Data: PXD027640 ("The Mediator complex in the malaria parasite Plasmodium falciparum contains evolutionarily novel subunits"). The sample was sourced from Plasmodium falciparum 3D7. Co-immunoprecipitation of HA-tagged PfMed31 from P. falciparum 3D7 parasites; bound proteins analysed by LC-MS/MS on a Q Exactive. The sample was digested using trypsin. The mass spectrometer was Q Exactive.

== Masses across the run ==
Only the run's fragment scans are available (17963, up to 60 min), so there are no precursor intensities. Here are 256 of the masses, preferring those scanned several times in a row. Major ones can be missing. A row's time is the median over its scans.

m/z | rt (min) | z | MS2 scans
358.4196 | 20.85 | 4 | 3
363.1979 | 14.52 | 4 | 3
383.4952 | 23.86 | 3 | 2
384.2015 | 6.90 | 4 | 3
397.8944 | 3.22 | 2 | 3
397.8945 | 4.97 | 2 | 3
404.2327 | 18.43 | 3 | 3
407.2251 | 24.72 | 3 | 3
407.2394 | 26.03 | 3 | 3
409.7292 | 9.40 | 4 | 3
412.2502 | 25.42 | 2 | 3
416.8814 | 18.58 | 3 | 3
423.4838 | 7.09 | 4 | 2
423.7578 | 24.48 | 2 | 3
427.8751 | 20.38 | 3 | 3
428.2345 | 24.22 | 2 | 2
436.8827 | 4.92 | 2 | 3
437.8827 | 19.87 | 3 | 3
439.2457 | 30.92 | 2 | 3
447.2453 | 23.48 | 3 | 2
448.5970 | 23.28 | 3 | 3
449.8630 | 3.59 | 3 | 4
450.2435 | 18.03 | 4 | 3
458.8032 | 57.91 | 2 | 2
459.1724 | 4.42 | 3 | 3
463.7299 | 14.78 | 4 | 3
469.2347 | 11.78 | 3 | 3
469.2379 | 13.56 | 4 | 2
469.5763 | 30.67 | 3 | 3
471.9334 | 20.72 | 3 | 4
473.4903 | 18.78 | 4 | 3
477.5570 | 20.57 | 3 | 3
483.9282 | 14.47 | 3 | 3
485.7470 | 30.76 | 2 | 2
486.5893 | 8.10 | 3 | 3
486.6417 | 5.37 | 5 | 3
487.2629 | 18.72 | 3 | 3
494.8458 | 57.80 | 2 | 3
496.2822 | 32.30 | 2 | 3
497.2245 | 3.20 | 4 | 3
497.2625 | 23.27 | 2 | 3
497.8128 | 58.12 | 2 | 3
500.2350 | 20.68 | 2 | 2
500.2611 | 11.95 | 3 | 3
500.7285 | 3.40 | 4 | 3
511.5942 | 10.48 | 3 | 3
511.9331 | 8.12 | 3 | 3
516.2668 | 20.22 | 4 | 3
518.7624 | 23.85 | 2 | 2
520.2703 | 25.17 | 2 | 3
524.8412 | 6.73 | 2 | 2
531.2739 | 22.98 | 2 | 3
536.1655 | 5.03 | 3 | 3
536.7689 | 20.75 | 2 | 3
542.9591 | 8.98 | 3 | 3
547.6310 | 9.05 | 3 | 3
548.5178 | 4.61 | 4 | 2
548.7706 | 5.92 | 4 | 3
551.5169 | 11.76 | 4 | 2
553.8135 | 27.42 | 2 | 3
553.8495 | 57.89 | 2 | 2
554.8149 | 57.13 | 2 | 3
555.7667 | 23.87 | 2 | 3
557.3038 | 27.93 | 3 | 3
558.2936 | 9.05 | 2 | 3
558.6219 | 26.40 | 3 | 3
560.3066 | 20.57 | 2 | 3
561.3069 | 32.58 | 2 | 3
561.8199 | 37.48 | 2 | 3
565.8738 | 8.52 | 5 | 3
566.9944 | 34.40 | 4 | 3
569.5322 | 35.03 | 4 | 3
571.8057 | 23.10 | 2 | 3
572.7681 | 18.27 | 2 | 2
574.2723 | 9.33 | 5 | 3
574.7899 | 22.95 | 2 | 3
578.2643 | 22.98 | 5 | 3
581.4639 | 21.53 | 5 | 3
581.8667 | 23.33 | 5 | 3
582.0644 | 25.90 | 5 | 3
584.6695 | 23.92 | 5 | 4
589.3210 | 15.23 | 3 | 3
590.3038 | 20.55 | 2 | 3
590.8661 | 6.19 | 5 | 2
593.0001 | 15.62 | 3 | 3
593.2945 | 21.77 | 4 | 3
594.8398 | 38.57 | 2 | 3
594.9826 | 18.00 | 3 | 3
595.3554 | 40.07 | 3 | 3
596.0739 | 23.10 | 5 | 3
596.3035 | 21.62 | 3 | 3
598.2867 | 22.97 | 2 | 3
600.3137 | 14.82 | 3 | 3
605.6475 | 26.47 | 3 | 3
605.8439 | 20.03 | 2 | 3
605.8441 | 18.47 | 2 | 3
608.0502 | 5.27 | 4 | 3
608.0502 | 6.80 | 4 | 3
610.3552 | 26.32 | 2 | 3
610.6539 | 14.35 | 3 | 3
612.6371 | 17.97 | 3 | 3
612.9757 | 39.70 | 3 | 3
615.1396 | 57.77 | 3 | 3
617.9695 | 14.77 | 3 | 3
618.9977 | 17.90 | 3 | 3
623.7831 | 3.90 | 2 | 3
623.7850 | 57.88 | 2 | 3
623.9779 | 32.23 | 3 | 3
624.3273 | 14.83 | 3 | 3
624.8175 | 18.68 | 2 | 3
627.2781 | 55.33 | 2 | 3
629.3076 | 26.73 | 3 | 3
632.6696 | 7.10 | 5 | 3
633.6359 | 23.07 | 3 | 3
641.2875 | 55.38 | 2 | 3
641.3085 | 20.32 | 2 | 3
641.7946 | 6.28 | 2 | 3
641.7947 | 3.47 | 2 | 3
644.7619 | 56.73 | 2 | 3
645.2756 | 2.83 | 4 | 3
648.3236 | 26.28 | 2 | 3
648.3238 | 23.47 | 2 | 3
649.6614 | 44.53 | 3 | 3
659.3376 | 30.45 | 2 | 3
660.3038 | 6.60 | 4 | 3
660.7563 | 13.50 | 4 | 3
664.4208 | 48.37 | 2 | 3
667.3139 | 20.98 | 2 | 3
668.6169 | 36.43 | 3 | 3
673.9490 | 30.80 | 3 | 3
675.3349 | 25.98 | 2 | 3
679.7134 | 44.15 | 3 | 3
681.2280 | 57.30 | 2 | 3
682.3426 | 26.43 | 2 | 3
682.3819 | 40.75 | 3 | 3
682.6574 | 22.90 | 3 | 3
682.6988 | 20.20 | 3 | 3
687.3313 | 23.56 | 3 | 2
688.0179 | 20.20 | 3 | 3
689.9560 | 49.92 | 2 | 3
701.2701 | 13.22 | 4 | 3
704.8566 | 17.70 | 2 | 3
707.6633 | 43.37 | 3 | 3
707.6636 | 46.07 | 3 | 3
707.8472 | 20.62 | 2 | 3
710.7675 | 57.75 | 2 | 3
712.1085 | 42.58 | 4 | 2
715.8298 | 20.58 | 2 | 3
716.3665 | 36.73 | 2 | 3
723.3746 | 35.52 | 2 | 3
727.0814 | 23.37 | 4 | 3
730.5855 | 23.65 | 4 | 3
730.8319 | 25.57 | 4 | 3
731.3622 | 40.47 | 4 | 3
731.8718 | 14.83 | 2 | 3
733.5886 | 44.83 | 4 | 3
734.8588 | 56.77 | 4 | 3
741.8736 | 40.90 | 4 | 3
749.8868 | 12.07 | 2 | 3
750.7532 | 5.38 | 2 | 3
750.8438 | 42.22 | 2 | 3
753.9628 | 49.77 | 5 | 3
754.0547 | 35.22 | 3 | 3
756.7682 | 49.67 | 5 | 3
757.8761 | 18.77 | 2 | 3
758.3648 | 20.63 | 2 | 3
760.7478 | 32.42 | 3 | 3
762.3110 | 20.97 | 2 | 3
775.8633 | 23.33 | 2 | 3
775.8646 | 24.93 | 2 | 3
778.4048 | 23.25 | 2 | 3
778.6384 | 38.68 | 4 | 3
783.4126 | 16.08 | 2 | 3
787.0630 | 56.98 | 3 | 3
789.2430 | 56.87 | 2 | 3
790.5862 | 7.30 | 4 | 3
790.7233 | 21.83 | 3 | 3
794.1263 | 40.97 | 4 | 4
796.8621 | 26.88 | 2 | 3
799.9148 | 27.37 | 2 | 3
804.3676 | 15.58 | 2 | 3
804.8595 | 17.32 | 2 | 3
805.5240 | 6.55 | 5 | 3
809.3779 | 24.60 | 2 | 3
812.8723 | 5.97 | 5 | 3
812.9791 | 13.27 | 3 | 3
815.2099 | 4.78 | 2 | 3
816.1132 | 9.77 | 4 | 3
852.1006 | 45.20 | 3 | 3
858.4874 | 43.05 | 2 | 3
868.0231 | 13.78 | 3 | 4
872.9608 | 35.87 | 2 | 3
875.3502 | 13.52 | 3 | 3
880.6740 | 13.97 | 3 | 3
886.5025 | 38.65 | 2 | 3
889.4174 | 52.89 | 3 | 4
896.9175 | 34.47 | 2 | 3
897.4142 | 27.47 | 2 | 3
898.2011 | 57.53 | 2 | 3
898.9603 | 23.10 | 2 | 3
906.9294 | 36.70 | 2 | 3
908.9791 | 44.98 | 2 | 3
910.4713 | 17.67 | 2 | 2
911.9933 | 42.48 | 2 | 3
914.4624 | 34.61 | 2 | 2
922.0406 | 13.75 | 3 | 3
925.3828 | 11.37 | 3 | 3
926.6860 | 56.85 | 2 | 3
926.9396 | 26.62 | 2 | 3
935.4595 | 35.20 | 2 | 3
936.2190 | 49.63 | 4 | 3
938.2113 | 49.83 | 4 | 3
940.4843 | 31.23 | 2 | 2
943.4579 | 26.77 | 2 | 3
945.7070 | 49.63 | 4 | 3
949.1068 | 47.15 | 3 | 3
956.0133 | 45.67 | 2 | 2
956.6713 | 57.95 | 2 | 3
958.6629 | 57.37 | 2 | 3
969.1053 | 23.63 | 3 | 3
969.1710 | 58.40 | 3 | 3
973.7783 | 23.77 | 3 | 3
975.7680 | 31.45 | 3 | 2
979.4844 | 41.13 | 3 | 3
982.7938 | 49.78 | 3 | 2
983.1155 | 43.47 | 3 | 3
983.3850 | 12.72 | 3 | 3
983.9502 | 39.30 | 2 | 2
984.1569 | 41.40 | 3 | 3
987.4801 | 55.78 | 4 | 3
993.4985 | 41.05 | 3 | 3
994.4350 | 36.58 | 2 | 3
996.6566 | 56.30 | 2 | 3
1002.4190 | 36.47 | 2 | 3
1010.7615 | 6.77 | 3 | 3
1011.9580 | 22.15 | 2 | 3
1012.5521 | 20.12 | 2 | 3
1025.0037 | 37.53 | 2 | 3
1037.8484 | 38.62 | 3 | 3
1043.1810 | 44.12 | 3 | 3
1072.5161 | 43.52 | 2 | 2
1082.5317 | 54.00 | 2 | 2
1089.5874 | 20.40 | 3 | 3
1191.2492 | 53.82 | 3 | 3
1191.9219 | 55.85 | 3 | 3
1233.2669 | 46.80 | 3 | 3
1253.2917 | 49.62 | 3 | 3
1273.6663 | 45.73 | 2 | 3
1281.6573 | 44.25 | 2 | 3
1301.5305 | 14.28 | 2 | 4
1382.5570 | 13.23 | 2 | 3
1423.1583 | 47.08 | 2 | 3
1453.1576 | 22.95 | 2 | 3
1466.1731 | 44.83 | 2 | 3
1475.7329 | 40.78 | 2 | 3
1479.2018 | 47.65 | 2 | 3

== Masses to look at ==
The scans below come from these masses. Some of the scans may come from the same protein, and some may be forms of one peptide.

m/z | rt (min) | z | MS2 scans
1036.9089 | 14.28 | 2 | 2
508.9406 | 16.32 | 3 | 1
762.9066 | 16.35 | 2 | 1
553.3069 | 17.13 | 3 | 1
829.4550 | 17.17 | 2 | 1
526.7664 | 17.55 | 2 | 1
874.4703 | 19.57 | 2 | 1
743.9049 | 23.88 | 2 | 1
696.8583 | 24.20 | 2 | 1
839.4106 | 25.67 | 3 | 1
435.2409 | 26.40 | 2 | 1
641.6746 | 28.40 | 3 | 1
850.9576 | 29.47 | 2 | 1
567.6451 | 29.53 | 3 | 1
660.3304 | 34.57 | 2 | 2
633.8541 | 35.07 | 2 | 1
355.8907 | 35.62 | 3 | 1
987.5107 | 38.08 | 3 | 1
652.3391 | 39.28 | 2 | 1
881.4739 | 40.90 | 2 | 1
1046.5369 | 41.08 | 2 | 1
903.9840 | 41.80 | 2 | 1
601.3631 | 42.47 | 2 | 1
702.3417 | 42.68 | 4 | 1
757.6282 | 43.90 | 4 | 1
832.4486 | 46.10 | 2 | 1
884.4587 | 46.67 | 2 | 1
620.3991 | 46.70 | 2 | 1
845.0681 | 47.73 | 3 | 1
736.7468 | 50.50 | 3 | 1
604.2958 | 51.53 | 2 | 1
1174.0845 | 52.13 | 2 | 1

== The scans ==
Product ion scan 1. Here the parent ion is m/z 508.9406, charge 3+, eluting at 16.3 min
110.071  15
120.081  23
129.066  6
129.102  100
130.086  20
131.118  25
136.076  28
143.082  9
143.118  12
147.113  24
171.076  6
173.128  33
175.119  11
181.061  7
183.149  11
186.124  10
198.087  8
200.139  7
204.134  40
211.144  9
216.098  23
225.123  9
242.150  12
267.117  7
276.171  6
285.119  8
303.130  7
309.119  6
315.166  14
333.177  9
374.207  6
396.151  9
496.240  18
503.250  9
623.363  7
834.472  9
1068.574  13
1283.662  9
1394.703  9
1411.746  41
Peak labels: F immonium 120.08, y(1)-H2O 129.10, y(1)-NH3 130.09, Y immonium 136.08, y(1) 147.11, internal PI-CO 183.15, y(2)-H2O 186.12, internal QS-H2O 198.09, y(2) 204.13, internal PI 211.14, internal QS 216.10, b(2)-NH3 225.12, b(2) 242.15, internal FK 276.17, internal SQS-H2O 285.12, internal SQS 303.13, y(3)-H2O 315.17, y(3) 333.18, internal PIY 374.21, y(4) 496.24, internal PIYE 503.25, y(7) 834.47, y(9) 1068.57, y(11) 1283.66, y(12)-NH3 1394.70
Shortlist:
1) IQSQSFKPIYEGK | 99%

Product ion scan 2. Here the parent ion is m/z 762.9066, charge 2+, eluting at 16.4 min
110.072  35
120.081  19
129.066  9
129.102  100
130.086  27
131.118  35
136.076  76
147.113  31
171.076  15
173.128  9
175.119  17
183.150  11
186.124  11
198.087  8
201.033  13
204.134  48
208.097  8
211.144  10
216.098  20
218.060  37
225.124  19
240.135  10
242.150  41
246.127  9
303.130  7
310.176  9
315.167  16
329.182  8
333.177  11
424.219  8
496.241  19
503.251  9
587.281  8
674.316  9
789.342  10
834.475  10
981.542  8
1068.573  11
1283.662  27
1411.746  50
Same neutral mass as scan 1, at another charge and at about the same time. Shared peaks include that scan's b(2), y(1), y(2), y(3), y(4), y(7), y(9) and y(11).
Peak labels: F immonium 120.08, y(1)-H2O 129.10, y(1)-NH3 130.09, Y immonium 136.08, y(1) 147.11, internal PI-CO 183.15, y(2)-H2O 186.12, internal QS-H2O 198.09, y(2) 204.13, internal PI 211.14, internal QS 216.10, b(2)-NH3 225.12, b(2) 242.15, internal SQS 303.13, y(3)-H2O 315.17, b(3) 329.18, y(3) 333.18, y(4) 496.24, internal PIYE 503.25, b(6)-NH3 674.32, y(7) 834.48, y(8) 981.54, y(9) 1068.57, y(11) 1283.66
Shortlist:
1) IQSQSFKPIYEGK | 99%

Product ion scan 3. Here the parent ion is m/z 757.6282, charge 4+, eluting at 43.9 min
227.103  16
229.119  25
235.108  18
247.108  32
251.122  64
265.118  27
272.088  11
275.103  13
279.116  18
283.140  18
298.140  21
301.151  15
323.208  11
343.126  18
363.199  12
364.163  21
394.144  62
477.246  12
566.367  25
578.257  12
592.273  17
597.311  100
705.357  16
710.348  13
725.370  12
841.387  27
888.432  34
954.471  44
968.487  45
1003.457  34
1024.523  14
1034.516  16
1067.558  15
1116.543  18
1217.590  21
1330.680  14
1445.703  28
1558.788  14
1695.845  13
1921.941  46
Peak labels: no ion series assigned
Shortlist: none found

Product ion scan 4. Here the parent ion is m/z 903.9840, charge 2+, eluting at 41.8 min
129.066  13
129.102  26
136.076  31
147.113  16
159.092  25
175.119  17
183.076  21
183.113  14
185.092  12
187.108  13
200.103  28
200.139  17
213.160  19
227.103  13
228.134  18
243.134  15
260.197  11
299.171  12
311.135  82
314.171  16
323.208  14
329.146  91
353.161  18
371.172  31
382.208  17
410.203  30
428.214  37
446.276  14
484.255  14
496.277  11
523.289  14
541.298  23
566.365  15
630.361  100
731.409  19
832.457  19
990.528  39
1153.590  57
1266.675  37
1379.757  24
Peak labels: y(1)-H2O 129.10, Y immonium 136.08, y(1) 147.11, W immonium 159.09, b(2)-H2O 183.08, internal PS 185.09, internal AQ 200.10, internal QV-CO 200.14, internal VL 213.16, internal QV 228.13, y(2) 260.20, internal AQV 299.17, b(3)-H2O 311.14, b(3) 329.15, internal PSW-H2O 353.16, internal PSW 371.17, b(4)-H2O 410.20, b(4) 428.21, y(3) 446.28, internal PSWI 484.26, b(5)-H2O 523.29, b(5) 541.30, y(5) 630.36, y(6) 731.41, y(7) 832.46, y(9) 990.53, y(10) 1153.59, y(11) 1266.68, y(12) 1379.76
Shortlist:
1) EAQVLLYSATTPSWIK | 99%

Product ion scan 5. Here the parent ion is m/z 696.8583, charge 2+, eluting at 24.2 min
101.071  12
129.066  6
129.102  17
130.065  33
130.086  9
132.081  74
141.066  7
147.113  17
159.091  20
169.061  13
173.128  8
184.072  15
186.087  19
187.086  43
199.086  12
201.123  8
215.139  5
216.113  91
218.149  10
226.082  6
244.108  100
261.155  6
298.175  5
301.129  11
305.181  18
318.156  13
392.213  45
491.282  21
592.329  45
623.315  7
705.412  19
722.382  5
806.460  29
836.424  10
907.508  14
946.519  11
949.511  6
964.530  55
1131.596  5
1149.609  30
Peak labels: y(1)-H2O 129.10, y(1)-NH3 130.09, y(1) 147.11, a(2) 173.13, b(2) 201.12, y(2) 261.16, y(5) 623.32, y(6) 722.38, y(7) 836.42, y(8) 949.51
Shortlist:
1) LSNELNVNTFNK | 90%

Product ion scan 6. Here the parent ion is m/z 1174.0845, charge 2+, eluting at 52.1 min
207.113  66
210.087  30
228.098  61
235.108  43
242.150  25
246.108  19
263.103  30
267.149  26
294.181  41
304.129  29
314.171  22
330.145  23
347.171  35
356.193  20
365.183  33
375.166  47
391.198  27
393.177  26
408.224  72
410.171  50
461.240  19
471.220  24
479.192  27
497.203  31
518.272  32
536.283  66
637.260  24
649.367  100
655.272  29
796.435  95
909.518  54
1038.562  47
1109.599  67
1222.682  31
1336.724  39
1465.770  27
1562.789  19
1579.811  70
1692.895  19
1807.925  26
Peak labels: internal SF-CO 207.11, b(3)-H2O 228.10, internal SF 235.11, internal LQ 242.15, b(3) 246.11, internal FD 263.10, y(2) 294.18, internal LAE 314.17, internal LQN 356.19, a(4) 365.18, b(4)-H2O 375.17, y(3)-NH3 391.20, b(4) 393.18, y(3) 408.22, internal FFD 410.17, internal AELF 461.24, internal INEN 471.22, internal SFFD 497.20, y(4)-H2O 518.27, y(4) 536.28, b(6)-H2O 637.26, y(5) 649.37, b(6) 655.27, y(6) 796.44, y(7) 909.52, y(8) 1038.56, y(9) 1109.60, y(10) 1222.68, y(11) 1336.72, y(12) 1465.77, y(13)-NH3 1562.79, y(13) 1579.81, y(14) 1692.90, y(15) 1807.93
Shortlist:
1) ASSFFDINENLAELFLQNFK | 99%

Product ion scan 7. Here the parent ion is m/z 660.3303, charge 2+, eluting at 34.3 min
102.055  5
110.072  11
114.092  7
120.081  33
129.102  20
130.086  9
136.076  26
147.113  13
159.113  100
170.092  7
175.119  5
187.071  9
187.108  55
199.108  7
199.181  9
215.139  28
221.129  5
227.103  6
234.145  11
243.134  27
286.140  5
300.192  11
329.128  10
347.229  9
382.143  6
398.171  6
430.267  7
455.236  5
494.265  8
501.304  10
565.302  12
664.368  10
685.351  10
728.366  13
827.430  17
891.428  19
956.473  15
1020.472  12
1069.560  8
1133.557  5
Peak labels: E immonium 102.06, y(1)-H2O 129.10, y(1)-NH3 130.09, Y immonium 136.08, y(1) 147.11, a(2) 159.11, b(2) 187.11, internal IE-CO 215.14, y(2) 234.15, internal IE 243.13, b(3) 300.19, y(3) 347.23, internal YAM[Oxidation] 382.14, internal YYA 398.17, y(4)-CH4SO 430.27, y(4) 494.27, y(5)-CH4SO 501.30, y(5) 565.30, y(6)-CH4SO 664.37, y(6) 728.37, y(7)-CH4SO 827.43, y(7) 891.43, y(8)-CH4SO 956.47, y(8) 1020.47, y(9)-CH4SO 1069.56, y(9) 1133.56
Shortlist:
1) SVIEYYAM[Oxidation]LSK | 99%

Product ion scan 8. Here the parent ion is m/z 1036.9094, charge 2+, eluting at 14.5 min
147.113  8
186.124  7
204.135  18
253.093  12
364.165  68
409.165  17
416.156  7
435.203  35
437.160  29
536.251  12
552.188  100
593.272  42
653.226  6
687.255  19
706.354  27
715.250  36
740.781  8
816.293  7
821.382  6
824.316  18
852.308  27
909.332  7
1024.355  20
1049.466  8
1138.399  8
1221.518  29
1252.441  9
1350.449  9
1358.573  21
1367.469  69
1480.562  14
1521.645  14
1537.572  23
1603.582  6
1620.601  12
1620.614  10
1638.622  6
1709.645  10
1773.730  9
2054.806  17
Peak labels: y(1) 147.11, y(2)-H2O 186.12, y(2) 204.14, internal HD 253.09, y(3) 364.17, a(4) 409.17, internal HDY 416.16, y(4) 435.20, b(4) 437.16, y(5) 536.25, b(5) 552.19, y(6) 593.27, a(6) 687.26, y(7) 706.35, b(6) 715.25, b(13)^2+ 740.78, y(8) 821.38, a(7) 824.32, b(7) 852.31, b(8) 909.33, b(9) 1024.36, y(10) 1049.47, b(10) 1138.40, y(12) 1221.52, b(11) 1252.44, b(12)-NH3 1350.45, y(13) 1358.57, b(12) 1367.47, b(13) 1480.56, y(14) 1521.65, b(14) 1537.57, b(15)-H2O 1620.61, b(15) 1638.62, y(16) 1773.73
Shortlist:
1) C[Pyro-carbamidomethyl]GVHDYHGDNNDLGTAC[Carbamidomethyl]GK | 70%

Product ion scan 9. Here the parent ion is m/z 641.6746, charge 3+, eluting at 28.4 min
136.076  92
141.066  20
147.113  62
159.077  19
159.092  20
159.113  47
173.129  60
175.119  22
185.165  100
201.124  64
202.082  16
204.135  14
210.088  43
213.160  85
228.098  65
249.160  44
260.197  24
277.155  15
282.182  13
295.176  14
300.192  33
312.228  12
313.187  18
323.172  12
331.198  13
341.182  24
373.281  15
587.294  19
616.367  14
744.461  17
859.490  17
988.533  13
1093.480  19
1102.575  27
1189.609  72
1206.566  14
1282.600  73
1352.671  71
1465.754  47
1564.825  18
Peak labels: Y immonium 136.08, b(2)-H2O 141.07, y(1) 147.11, b(2) 159.08, internal SL-CO 173.13, internal LV-CO 185.17, internal SL 201.12, internal SN 202.08, internal LV 213.16, b(3)-H2O 228.10, internal LY-CO 249.16, y(2) 260.20, internal LY 277.16, internal SLV-H2O 282.18, internal SLV 300.19, b(4)-H2O 341.18, y(3) 373.28, y(5) 616.37, y(6) 744.46, y(7) 859.49, y(8) 988.53, y(9) 1102.58, y(10) 1189.61, y(11) 1352.67, y(12) 1465.75, y(13) 1564.83
Shortlist:
1) GTSLVLYSNEDKQDLIK | 99%

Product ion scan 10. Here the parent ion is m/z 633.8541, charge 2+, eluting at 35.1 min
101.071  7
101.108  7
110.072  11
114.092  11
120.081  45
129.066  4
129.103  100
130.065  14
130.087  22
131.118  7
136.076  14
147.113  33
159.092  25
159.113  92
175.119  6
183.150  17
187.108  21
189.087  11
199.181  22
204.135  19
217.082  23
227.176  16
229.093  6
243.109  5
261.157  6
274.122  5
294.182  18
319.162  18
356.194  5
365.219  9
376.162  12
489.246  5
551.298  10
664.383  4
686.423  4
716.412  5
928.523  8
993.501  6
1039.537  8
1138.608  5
Peak labels: a(1) 101.11, F immonium 120.08, y(1)-H2O 129.10, y(1)-NH3 130.09, y(1) 147.11, W immonium 159.09, y(2) 294.18, y(3) 365.22, internal NNF 376.16, internal NNFL 489.25, y(4) 551.30, y(5) 664.38, b(6) 716.41, y(8) 1039.54, y(9) 1138.61
Shortlist:
1) KVNNFLWAFK | 99%

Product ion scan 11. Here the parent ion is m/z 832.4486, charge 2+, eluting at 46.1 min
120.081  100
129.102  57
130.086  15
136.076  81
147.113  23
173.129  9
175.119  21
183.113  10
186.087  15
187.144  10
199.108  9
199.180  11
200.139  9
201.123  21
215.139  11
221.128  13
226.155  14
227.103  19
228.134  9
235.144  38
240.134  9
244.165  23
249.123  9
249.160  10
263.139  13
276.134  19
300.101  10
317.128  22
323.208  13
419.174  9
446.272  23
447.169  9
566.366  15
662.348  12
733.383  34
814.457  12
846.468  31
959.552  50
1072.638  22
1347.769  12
Peak labels: F immonium 120.08, y(1) 175.12, b(2) 186.09, internal FQ 276.13, b(3)-NH3 300.10, b(3) 317.13, y(4) 446.27, b(4)-NH3 447.17, y(6) 662.35, y(7) 733.38, y(8) 846.47, y(9) 959.55, y(10) 1072.64, y(12) 1347.77
Shortlist:
1) QGMFQILIATDIASR | 99%

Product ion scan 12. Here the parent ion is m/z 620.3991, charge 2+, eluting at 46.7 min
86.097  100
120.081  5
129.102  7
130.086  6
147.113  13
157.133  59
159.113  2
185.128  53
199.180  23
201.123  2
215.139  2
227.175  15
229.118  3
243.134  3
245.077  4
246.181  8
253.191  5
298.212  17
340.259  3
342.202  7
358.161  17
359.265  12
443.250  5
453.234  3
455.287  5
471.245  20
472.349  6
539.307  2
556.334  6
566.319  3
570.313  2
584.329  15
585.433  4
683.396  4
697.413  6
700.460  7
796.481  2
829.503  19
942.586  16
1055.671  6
Peak labels: L/I immonium 86.10, y(1)-H2O 129.10, y(1)-NH3 130.09, y(1) 147.11, a(2) 157.13, b(2) 185.13, internal LL-CO 199.18, internal DI-CO 201.12, internal LE-CO 215.14, internal LL 227.18, internal DI 229.12, internal LE 243.13, internal ED 245.08, y(2) 246.18, b(3) 298.21, internal LLL 340.26, internal DII 342.20, internal LED 358.16, y(3) 359.27, internal DIIL 455.29, internal LLED 471.25, y(4) 472.35, y(5) 585.43, y(6) 700.46, y(7) 829.50, y(8) 942.59, y(9) 1055.67
Shortlist:
1) ALLLEDIILVK | 99%

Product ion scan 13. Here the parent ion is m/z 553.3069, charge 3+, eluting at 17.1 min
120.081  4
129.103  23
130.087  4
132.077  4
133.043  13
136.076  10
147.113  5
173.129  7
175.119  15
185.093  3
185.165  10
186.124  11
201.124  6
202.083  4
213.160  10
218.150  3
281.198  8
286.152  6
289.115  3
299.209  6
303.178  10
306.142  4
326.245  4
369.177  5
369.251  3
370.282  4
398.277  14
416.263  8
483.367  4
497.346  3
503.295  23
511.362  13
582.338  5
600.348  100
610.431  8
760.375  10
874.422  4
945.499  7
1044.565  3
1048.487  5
Peak labels: C(cam) immonium 133.04, internal SI-CO 173.13, y(1) 175.12, internal PS 185.09, internal LV-CO 185.17, b(2) 186.12, internal SI 201.12, internal SN 202.08, internal LV 213.16, b(3)-H2O 281.20, y(2)-NH3 286.15, internal SSN 289.12, b(3) 299.21, y(2) 303.18, internal LVI 326.25, a(4) 370.28, b(4) 398.28, y(3) 416.26, a(5) 483.37, y(4) 503.30, b(5) 511.36, y(5)-H2O 582.34, y(5) 600.35, b(6) 610.43, y(6) 760.38, y(7) 874.42, y(9) 1048.49
Shortlist:
1) GKLVIVSSNC[Carbamidomethyl]PSIQR | 99%

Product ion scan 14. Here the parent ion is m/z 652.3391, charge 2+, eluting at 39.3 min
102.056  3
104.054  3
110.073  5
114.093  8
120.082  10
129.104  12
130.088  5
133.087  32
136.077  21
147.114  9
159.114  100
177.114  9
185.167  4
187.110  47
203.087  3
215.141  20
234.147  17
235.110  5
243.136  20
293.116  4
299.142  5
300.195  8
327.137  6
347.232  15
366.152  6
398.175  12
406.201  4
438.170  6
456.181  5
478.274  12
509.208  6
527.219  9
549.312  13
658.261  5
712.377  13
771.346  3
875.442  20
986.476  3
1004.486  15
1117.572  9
Compared with scan 7, the neutral mass is about 15.98 Da lighter. Recurring here: that scan's b(2), b(3), y(1), y(2) and y(3). Shifted by that mass: scan 7's y(4) to 478.27, y(5) to 549.31, y(6) to 712.38, y(7) to 875.44, y(8) to 1004.49.
Peak labels: E immonium 102.06, M immonium 104.05, y(1)-H2O 129.10, y(1)-NH3 130.09, Y immonium 136.08, y(1) 147.11, a(2) 159.11, b(2) 187.11, internal AM 203.09, internal IE-CO 215.14, y(2) 234.15, internal YA 235.11, internal IE 243.14, internal EY 293.12, internal YY-CO 299.14, b(3) 300.20, internal YY 327.14, y(3) 347.23, internal YAM 366.15, internal YYA 398.18, internal IEY 406.20, internal EYY-H2O 438.17, internal EYY 456.18, y(4) 478.27, internal EYYA 527.22, y(5) 549.31, y(6) 712.38, y(7) 875.44, y(8)-H2O 986.48, y(8) 1004.49, y(9) 1117.57
Shortlist:
1) SVIEYYAMLSK | 90%

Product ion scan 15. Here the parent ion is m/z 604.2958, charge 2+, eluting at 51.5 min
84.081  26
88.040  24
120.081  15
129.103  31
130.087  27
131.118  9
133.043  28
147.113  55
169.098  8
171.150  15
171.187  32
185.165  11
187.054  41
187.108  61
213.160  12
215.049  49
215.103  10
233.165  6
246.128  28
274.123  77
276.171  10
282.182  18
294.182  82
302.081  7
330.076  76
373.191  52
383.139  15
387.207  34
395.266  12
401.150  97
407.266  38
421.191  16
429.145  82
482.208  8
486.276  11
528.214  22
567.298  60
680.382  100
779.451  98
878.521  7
Peak labels: no ion series assigned
Shortlist: none found

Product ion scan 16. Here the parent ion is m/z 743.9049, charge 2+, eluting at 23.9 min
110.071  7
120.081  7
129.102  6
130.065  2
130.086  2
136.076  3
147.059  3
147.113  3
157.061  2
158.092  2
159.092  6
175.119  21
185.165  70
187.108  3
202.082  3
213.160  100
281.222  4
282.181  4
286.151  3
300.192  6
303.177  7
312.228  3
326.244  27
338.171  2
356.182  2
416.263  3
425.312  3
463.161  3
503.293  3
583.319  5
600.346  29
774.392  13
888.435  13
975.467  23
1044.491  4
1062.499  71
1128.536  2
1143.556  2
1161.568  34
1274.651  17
Relative to scan 13, this peptide measures about 171.10 Da lighter. Shared peaks include that scan's y(1), y(2), y(3), y(4) and y(5).
Peak labels: y(1)-NH3 158.09, y(1) 175.12, a(2) 185.17, internal VS 187.11, internal SN 202.08, b(2) 213.16, internal IVS-H2O 282.18, y(2)-NH3 286.15, internal IVS 300.19, y(2) 303.18, internal VIV 312.23, b(3) 326.24, y(3) 416.26, b(4) 425.31, internal SSNC[Propionamide] 463.16, y(4) 503.29, y(5)-NH3 583.32, y(5) 600.35, y(6) 774.39, y(7) 888.44, y(8) 975.47, y(9)-H2O 1044.49, y(9) 1062.50, y(10)-H2O 1143.56, y(10) 1161.57, y(11) 1274.65
Shortlist:
1) LVIVSSNC[Propionamide]PSIQR | 90%

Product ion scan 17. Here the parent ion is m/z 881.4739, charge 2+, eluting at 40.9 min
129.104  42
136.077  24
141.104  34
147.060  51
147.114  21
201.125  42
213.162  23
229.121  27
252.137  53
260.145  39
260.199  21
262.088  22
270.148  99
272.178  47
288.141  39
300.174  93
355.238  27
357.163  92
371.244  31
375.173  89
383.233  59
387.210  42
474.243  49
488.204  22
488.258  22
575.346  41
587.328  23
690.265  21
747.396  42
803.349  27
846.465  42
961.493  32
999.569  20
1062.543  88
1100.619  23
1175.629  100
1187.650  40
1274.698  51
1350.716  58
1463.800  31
Peak labels: y(1)-H2O 129.10, y(1) 147.11, b(2) 201.13, internal LV 213.16, internal DI 229.12, internal C[Propionamide]L-CO 260.15, y(2) 260.20, internal SC[Propionamide] 262.09, internal C[Propionamide]L 288.14, b(3)-H2O 357.16, b(3) 375.17, internal C[Propionamide]LV 387.21, internal SC[Propionamide]LV 474.24, b(4) 488.26, y(5) 575.35, b(5) 587.33, y(7) 747.40, y(8) 846.47, y(9) 961.49, y(10) 1062.54, y(11) 1175.63, y(12) 1274.70
Shortlist:
1) ISC[Propionamide]LVITDVGDSDIIK | 90%

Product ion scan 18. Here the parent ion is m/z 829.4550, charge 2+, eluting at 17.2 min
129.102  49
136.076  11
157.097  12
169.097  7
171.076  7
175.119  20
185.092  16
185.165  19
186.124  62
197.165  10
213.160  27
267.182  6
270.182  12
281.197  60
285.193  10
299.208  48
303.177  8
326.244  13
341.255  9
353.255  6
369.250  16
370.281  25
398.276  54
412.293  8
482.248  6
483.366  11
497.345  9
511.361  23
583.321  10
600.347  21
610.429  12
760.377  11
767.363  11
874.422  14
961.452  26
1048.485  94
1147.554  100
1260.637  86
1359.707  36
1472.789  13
The same neutral mass as scan 13, at another charge and at about the same time. The peaks in common include scan 13's b(5), b(6), y(1), y(2), y(5), y(6), y(7) and y(9).
Peak labels: internal PS-CO 157.10, b(2)-NH3 169.10, y(1) 175.12, internal PS 185.09, internal LV-CO 185.17, b(2) 186.12, internal LV 213.16, b(3)-H2O 281.20, b(3) 299.21, y(2) 303.18, internal LVI 326.24, internal KLV 341.26, a(4) 370.28, b(4) 398.28, a(5) 483.37, b(5) 511.36, y(5)-NH3 583.32, y(5) 600.35, b(6) 610.43, y(6) 760.38, y(7) 874.42, y(8) 961.45, y(9) 1048.49, y(10) 1147.55, y(11) 1260.64, y(12) 1359.71, y(13) 1472.79
Shortlist:
1) GKLVIVSSNC[Carbamidomethyl]PSIQR | 99%

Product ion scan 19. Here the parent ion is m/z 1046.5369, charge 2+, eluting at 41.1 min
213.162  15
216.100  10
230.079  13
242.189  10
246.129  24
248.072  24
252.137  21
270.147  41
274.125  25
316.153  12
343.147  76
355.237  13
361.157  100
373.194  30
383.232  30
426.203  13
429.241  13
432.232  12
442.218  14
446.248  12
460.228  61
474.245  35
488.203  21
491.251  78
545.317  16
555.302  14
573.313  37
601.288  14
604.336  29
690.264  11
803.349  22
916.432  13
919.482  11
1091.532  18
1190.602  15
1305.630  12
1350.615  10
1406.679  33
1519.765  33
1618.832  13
Peak labels: internal LV 213.16, internal TN 216.10, internal IK 242.19, internal C[Carbamidomethyl]L-CO 246.13, internal SC[Carbamidomethyl] 248.07, internal C[Carbamidomethyl]L 274.13, internal TDV 316.15, b(3)-H2O 343.15, b(3) 361.16, internal C[Carbamidomethyl]LV 373.19, internal VITD 429.24, a(4) 446.25, internal SC[Carbamidomethyl]LV 460.23, b(4) 474.25, y(4) 491.25, a(5) 545.32, b(5)-H2O 555.30, b(5) 573.31, y(5) 604.34, y(8) 919.48, y(10) 1091.53, y(11) 1190.60, y(12) 1305.63, y(13) 1406.68, y(14) 1519.77, y(15) 1618.83
Shortlist:
1) ISC[Carbamidomethyl]LVITDVGDSDIIKTNE | 90%

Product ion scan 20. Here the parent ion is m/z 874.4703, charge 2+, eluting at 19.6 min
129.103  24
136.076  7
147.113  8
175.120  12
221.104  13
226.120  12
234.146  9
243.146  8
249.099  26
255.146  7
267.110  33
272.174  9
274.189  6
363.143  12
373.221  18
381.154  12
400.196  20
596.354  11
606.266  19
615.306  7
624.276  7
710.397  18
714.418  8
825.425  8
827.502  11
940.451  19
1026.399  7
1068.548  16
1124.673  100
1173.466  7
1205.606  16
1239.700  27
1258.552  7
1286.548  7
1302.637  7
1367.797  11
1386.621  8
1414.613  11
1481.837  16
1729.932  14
Peak labels: y(1) 175.12, internal NK 243.15, b(2)-H2O 249.10, b(2) 267.11, b(3)-H2O 363.14, y(3) 373.22, b(3) 381.15, b(5)-H2O 606.27, b(5) 624.28, y(6) 714.42, y(7) 827.50, y(10) 1124.67, y(11) 1239.70, y(12) 1367.80, y(13) 1481.84
Shortlist:
1) EHNKDPSILVLEPTR | 98%

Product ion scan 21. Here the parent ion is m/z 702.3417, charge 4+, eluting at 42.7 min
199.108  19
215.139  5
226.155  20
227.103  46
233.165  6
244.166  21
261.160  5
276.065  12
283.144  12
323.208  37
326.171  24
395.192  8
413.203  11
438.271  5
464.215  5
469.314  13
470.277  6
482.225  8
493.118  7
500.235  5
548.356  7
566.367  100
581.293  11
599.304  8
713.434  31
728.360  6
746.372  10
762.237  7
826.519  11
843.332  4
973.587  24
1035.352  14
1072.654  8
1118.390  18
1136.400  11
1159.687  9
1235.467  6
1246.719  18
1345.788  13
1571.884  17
Peak labels: no ion series assigned
Shortlist: no peptide assigned

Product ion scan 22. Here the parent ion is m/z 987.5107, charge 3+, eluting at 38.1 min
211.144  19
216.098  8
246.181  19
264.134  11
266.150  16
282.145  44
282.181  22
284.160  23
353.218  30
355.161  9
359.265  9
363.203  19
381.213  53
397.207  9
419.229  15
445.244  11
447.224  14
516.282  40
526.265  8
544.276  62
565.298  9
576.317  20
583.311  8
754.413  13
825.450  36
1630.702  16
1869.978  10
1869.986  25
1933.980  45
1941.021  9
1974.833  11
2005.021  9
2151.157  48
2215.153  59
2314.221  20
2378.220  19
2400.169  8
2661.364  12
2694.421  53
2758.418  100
Peak labels: no ion series assigned
Shortlist: not identified

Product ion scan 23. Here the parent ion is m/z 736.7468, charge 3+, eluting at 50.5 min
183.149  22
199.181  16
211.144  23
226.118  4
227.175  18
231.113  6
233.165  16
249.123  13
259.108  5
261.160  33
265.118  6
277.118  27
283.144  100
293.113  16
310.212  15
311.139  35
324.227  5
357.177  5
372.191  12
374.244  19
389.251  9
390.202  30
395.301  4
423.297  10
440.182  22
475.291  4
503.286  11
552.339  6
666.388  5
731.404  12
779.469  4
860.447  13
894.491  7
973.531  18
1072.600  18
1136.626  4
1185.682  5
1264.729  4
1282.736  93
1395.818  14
Peak labels: internal LP-CO 183.15, internal IL-CO 199.18, internal LP 211.14, internal IL 227.18, internal FI-CO 233.17, internal EF-CO 249.12, internal EF-H2O 259.11, internal FI 261.16, internal YE-CO 265.12, internal EF 277.12, a(2) 283.14, internal YE 293.11, internal PIV 310.21, b(2) 311.14, internal LLP 324.23, internal LEN 357.18, internal EFI-H2O 372.19, internal FIL 374.24, y(3) 389.25, internal EFI 390.20, internal LPIV 423.30, b(3) 440.18, internal EFIL 503.29, internal PIVLE 552.34, y(6) 731.40, y(7) 860.45, y(8) 973.53, y(9) 1072.60, y(10) 1185.68, y(11)-H2O 1264.73, y(11) 1282.74, y(12) 1395.82
Shortlist:
1) FYEFILLPIVLENIDKNK | 99%

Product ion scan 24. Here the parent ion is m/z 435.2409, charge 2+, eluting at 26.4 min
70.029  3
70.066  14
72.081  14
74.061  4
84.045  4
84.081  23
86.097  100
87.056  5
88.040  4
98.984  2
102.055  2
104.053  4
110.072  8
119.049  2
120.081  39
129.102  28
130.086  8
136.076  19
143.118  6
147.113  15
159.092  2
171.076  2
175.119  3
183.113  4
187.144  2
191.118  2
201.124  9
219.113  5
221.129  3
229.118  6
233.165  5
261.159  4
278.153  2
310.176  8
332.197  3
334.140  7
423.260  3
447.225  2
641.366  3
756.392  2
Peak labels: K-NH3 immonium 84.08, L/I immonium 86.10, D immonium 88.04, F immonium 120.08, y(1)-H2O 129.10, y(1)-NH3 130.09, Y immonium 136.08, y(1) 147.11, internal AF-CO 191.12, a(2) 201.12, internal AF 219.11, b(2) 229.12, internal FL-CO 233.17, internal FL 261.16, y(2) 310.18, internal AFL 332.20, internal DAF 334.14, y(3) 423.26, b(4) 447.23, y(5) 641.37, y(6) 756.39
Shortlist:
1) LDAFLYK | 99%

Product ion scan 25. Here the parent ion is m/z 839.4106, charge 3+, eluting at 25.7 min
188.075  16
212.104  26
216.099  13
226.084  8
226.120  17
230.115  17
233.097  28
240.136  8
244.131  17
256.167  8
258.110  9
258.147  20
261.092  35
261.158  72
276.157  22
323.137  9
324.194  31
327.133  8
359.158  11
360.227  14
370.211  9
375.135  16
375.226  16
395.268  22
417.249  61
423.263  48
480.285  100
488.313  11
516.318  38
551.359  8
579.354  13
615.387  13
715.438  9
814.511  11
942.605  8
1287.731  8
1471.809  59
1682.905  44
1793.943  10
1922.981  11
Peak labels: a(2) 233.10, y(2)-H2O 258.15, b(2) 261.09, y(2) 276.16, internal TQE 359.16, b(3) 375.14, y(3) 375.23, y(4) 488.31, y(6) 715.44, y(7) 814.51, y(8) 942.61, y(11) 1287.73, y(13) 1471.81, y(15) 1682.91, y(16)-H2O 1793.94, y(17)-NH3 1922.98
Shortlist:
1) MENTTQEPNPSTEDKVNLLVEK | 99%

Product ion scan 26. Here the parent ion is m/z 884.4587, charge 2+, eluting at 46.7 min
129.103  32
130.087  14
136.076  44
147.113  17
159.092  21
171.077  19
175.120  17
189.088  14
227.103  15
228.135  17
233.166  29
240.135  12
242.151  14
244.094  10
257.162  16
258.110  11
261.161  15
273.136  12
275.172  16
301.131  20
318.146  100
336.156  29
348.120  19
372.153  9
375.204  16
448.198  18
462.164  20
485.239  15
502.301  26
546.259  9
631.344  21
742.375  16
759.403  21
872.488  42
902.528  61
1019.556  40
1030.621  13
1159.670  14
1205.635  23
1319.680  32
Peak labels: y(1)-H2O 129.10, y(1)-NH3 130.09, y(1) 147.11, W immonium 159.09, b(2)-H2O 171.08, b(2) 189.09, internal IN 228.14, internal FI-CO 233.17, internal LQ 242.15, internal EN 244.09, y(2)-H2O 257.16, internal QE 258.11, internal FI 261.16, internal NW-CO 273.14, y(2) 275.17, internal NW 301.13, b(3)-H2O 318.15, b(3) 336.16, internal QEN 372.15, internal FIN 375.20, internal NWF 448.20, internal LQEN 485.24, y(4) 502.30, b(5)-NH3 546.26, y(5) 631.34, y(6)-NH3 742.38, y(6) 759.40, y(7) 872.49, y(8) 1019.56, y(9) 1205.64, y(10) 1319.68
Shortlist:
1) STFINWFLQENIQK | 99%

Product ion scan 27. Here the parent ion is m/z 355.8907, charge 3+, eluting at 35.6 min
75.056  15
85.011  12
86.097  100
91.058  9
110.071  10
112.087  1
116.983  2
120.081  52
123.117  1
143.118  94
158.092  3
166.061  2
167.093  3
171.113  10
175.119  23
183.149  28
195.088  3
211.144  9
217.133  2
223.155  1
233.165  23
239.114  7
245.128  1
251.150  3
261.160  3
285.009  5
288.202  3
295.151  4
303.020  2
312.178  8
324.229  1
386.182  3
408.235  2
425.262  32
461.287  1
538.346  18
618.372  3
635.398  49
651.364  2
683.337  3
Peak labels: L/I immonium 86.10, H immonium 110.07, R-NH3 immonium 112.09, F immonium 120.08, a(2) 143.12, y(1)-NH3 158.09, b(2) 171.11, y(1) 175.12, internal PI-CO 183.15, internal PI 211.14, internal FP-CO 217.13, internal LH-CO 223.16, internal LF-CO 233.17, internal FP 245.13, internal LH 251.15, internal LF 261.16, y(2)-NH3 295.15, y(2) 312.18, internal PIL 324.23, y(3)-NH3 408.24, y(3) 425.26, internal PILH 461.29, y(4) 538.35, y(5)-NH3 618.37, y(5) 635.40
Shortlist:
1) GILFPILHR | 99%

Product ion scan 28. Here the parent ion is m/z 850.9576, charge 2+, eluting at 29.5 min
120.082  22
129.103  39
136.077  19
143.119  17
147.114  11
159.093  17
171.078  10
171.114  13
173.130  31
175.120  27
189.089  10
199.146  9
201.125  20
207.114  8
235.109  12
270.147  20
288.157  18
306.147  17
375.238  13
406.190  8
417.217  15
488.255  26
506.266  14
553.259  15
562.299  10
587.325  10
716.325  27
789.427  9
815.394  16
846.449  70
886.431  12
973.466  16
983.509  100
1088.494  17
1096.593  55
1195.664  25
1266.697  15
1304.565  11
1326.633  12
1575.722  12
Peak labels: F immonium 120.08, internal AV-CO 143.12, internal ST-H2O 171.08, internal AV 171.11, a(2) 173.13, y(1) 175.12, internal ST 189.09, b(2) 201.13, internal SF-CO 207.11, internal SF 235.11, b(3)-H2O 270.15, b(3) 288.16, internal SFA 306.15, b(4)-H2O 417.22, b(5)-H2O 488.26, b(5) 506.27, y(5) 562.30, b(6)-H2O 587.33, y(7) 789.43, y(8) 846.45, y(9) 983.51, y(10) 1096.59, y(11) 1195.66, y(12) 1266.70
Shortlist:
1) SLSFAVLHGNIAQSTR | 99%

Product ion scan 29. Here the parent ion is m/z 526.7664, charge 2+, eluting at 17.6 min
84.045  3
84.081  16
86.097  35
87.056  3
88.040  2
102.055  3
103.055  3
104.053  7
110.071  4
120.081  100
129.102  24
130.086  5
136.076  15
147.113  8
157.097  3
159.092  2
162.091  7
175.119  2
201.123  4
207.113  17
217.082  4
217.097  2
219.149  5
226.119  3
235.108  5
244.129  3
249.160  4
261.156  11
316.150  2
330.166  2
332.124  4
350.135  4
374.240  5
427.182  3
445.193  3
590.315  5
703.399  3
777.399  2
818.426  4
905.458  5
Peak labels: E-H2O immonium 84.05, K-NH3 immonium 84.08, L/I immonium 86.10, N immonium 87.06, D immonium 88.04, E immonium 102.06, F immonium 120.08, y(1)-H2O 129.10, y(1)-NH3 130.09, y(1) 147.11, internal LS 201.12, a(2) 207.11, internal SE 217.08, b(2)-H2O 217.10, b(2) 235.11, y(2)-NH3 244.13, y(2) 261.16, internal SDL 316.15, internal LSE 330.17, b(3)-H2O 332.12, b(3) 350.14, y(3) 374.24, internal DLSE 445.19, y(5) 590.32, y(6) 703.40, y(7) 818.43, y(8) 905.46
Shortlist:
1) FSDLSEINK | 99%

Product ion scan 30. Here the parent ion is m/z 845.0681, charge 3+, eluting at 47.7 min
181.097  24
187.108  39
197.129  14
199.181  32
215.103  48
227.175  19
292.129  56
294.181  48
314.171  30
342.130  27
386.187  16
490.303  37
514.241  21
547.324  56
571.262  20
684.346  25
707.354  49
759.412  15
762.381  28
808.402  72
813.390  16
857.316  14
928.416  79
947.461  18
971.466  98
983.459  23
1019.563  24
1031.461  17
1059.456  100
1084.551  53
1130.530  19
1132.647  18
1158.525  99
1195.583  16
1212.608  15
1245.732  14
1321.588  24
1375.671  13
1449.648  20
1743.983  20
Peak labels: y(3)^2+ 197.13, internal YQ 292.13, y(2) 294.18, y(4) 490.30, b(4) 514.24, y(5) 547.32, b(5) 571.26, b(6) 684.35, y(6) 707.35, y(7) 808.40, b(7) 813.39, b(8) 928.42, y(8) 971.47, a(9) 1031.46, b(9) 1059.46, y(9) 1084.55, a(10) 1130.53, b(10) 1158.53, y(10)-NH3 1195.58, y(10) 1212.61, b(11) 1321.59, y(11) 1375.67, b(12) 1449.65
Shortlist:
1) YNVHGIEDMVYQLYTC[Carbamidomethyl]GPVFK | 99%
Probable second peptide in the scan: LISPEDMPSNSIILFLENNVKR/3 at m/z 843.79, with b(2) 227.18, y(6) 759.41, y(8) 1019.56, y(9) 1132.65, y(10) 1245.73, y(15) 1743.98

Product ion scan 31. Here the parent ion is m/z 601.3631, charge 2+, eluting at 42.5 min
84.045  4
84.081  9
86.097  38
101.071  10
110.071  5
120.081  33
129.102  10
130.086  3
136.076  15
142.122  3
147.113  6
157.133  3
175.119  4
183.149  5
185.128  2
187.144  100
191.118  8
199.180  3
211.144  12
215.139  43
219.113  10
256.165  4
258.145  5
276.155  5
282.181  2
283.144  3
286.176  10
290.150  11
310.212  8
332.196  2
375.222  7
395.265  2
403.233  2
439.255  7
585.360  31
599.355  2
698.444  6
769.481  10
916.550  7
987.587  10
Peak labels: E-H2O immonium 84.05, K-NH3 immonium 84.08, L/I immonium 86.10, F immonium 120.08, y(1)-H2O 129.10, y(1)-NH3 130.09, y(1) 147.11, internal LA-CO 157.13, internal LP-CO 183.15, internal LA 185.13, a(2) 187.14, internal AF-CO 191.12, internal LP 211.14, b(2) 215.14, internal AF 219.11, y(2)-H2O 258.15, y(2) 276.16, internal ALP 282.18, b(3) 286.18, internal AFA 290.15, internal PLV 310.21, internal LAF 332.20, y(3) 375.22, internal ALPL 395.27, internal LAFA 403.23, internal PLVE 439.26, y(5) 585.36, b(6)-H2O 599.36, y(6) 698.44, y(7) 769.48, y(8) 916.55, y(9) 987.59
Shortlist:
1) TLAFALPLVEK | 99%

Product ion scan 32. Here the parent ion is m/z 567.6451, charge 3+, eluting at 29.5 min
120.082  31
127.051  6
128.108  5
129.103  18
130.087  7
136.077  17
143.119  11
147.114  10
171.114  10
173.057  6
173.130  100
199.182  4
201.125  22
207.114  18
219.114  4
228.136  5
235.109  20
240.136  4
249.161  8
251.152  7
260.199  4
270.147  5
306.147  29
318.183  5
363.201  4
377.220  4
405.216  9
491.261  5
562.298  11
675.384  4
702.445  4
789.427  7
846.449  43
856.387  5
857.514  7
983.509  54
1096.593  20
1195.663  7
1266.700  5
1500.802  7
Same neutral mass as scan 28, at another charge and at about the same time. The peaks in common include that scan's b(2), y(5), y(7), y(8), y(9), y(10), y(11) and y(12).
Peak labels: F immonium 120.08, internal AV-CO 143.12, internal AV 171.11, a(2) 173.13, b(2) 201.13, internal SF-CO 207.11, internal FA 219.11, internal NI 228.14, internal SF 235.11, internal LH 251.15, b(3)-H2O 270.15, internal SFA 306.15, internal FAV 318.18, y(3) 363.20, internal SFAV 405.22, y(4) 491.26, y(5) 562.30, y(6) 675.38, y(7) 789.43, y(8) 846.45, y(9) 983.51, y(10) 1096.59, y(11) 1195.66, y(12) 1266.70, y(14) 1500.80
Shortlist:
1) SLSFAVLHGNIAQSTR | 90%

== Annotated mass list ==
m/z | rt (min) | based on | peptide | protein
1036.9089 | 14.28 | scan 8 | C[Pyro-carbamidomethyl]GVHDYHGDNNDLGTAC[Carbamidomethyl]GK (uncertain) | 60S ribosomal protein L30e, putative (Q8IJK8), if the peptide is right
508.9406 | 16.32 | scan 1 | IQSQSFKPIYEGK | RNA helicase (Q8I457)
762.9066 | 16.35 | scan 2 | IQSQSFKPIYEGK | RNA helicase (Q8I457)
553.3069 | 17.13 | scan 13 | GKLVIVSSNC[Carbamidomethyl]PSIQR | 60S ribosomal protein L30e, putative (Q8IJK8)
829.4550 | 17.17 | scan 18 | GKLVIVSSNC[Carbamidomethyl]PSIQR | 60S ribosomal protein L30e, putative (Q8IJK8)
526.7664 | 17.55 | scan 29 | FSDLSEINK | RNA helicase (Q8I457)
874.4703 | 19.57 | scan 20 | EHNKDPSILVLEPTR | RNA helicase (Q8I457)
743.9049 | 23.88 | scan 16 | LVIVSSNC[Propionamide]PSIQR | 60S ribosomal protein L30e, putative (Q8IJK8)
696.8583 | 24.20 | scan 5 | LSNELNVNTFNK | RNA helicase (Q8I457)
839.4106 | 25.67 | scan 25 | MENTTQEPNPSTEDKVNLLVEK | Essential nuclear protein 1, putative (Q8IIR2)
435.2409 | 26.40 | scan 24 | LDAFLYK | Essential nuclear protein 1, putative (Q8IIR2)
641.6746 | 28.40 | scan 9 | GTSLVLYSNEDKQDLIK | RNA helicase (Q8I457)
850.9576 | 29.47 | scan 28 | SLSFAVLHGNIAQSTR | RNA helicase (Q8I457)
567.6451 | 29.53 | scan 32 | SLSFAVLHGNIAQSTR | RNA helicase (Q8I457)
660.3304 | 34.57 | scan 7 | SVIEYYAM[Oxidation]LSK | 60S ribosomal protein L30e, putative (Q8IJK8)
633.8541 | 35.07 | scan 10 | KVNNFLWAFK | 60S ribosomal protein L7, putative (O97250)
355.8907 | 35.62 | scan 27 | GILFPILHR | Essential nuclear protein 1, putative (Q8IIR2)
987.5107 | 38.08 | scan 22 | unassigned | -
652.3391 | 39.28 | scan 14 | SVIEYYAMLSK | 60S ribosomal protein L30e, putative (Q8IJK8)
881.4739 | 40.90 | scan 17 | ISC[Propionamide]LVITDVGDSDIIK | 60S ribosomal protein L30e, putative (Q8IJK8)
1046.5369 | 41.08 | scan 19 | ISC[Carbamidomethyl]LVITDVGDSDIIKTNE | 60S ribosomal protein L30e, putative (Q8IJK8)
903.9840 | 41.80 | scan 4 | EAQVLLYSATTPSWIK | RNA helicase (Q8I457)
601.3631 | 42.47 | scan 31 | TLAFALPLVEK | RNA helicase (Q8I457)
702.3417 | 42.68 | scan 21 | unassigned | -
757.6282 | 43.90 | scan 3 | unassigned | -
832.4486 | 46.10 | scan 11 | QGMFQILIATDIASR | RNA helicase (Q8I457)
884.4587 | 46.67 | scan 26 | STFINWFLQENIQK | Dynamin N-terminal domain-containing protein (Q8IB44)
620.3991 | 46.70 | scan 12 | ALLLEDIILVK | RNA helicase (Q8I457)
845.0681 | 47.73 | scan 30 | YNVHGIEDMVYQLYTC[Carbamidomethyl]GPVFK | 60S ribosomal protein L7, putative (O97250)
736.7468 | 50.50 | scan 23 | FYEFILLPIVLENIDKNK | Essential nuclear protein 1, putative (Q8IIR2)
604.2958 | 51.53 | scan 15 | unassigned | -
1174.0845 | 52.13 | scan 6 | ASSFFDINENLAELFLQNFK | RNA helicase (Q8I457)

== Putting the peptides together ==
- Scans 1, 2, 4, 5, 6, 9, 11, 12, 20, 28, 29, 31 and 32: 11 peptides of RNA helicase (PF3D7_0504400, Q8I457). These scans cover residues 143-151, 169-181, 194-204, 253-267, 363-378, 419-429, 456-471, 480-494, 530-546, 661-672 and 684-703 of its 755 residues.
- Scans 7, 13, 14, 16, 17, 18 and 19: 5 peptides of 60S ribosomal protein L30e, putative (PF3D7_1019400, Q8IJK8). These scans cover residues 42-67 and 90-108 of its 108 residues. Scan 8 may belong here too.
- Scans 10 and 30: 2 peptides of 60S ribosomal protein L7, putative (PF3D7_0307200, O97250). These scans cover residues 189-219 of its 257 residues.
- Scans 23, 24, 25 and 27: 4 peptides of Essential nuclear protein 1, putative (PF3D7_1109400, Q8IIR2). These scans cover residues 156-177, 243-260, 262-268 and 283-291 of its 436 residues.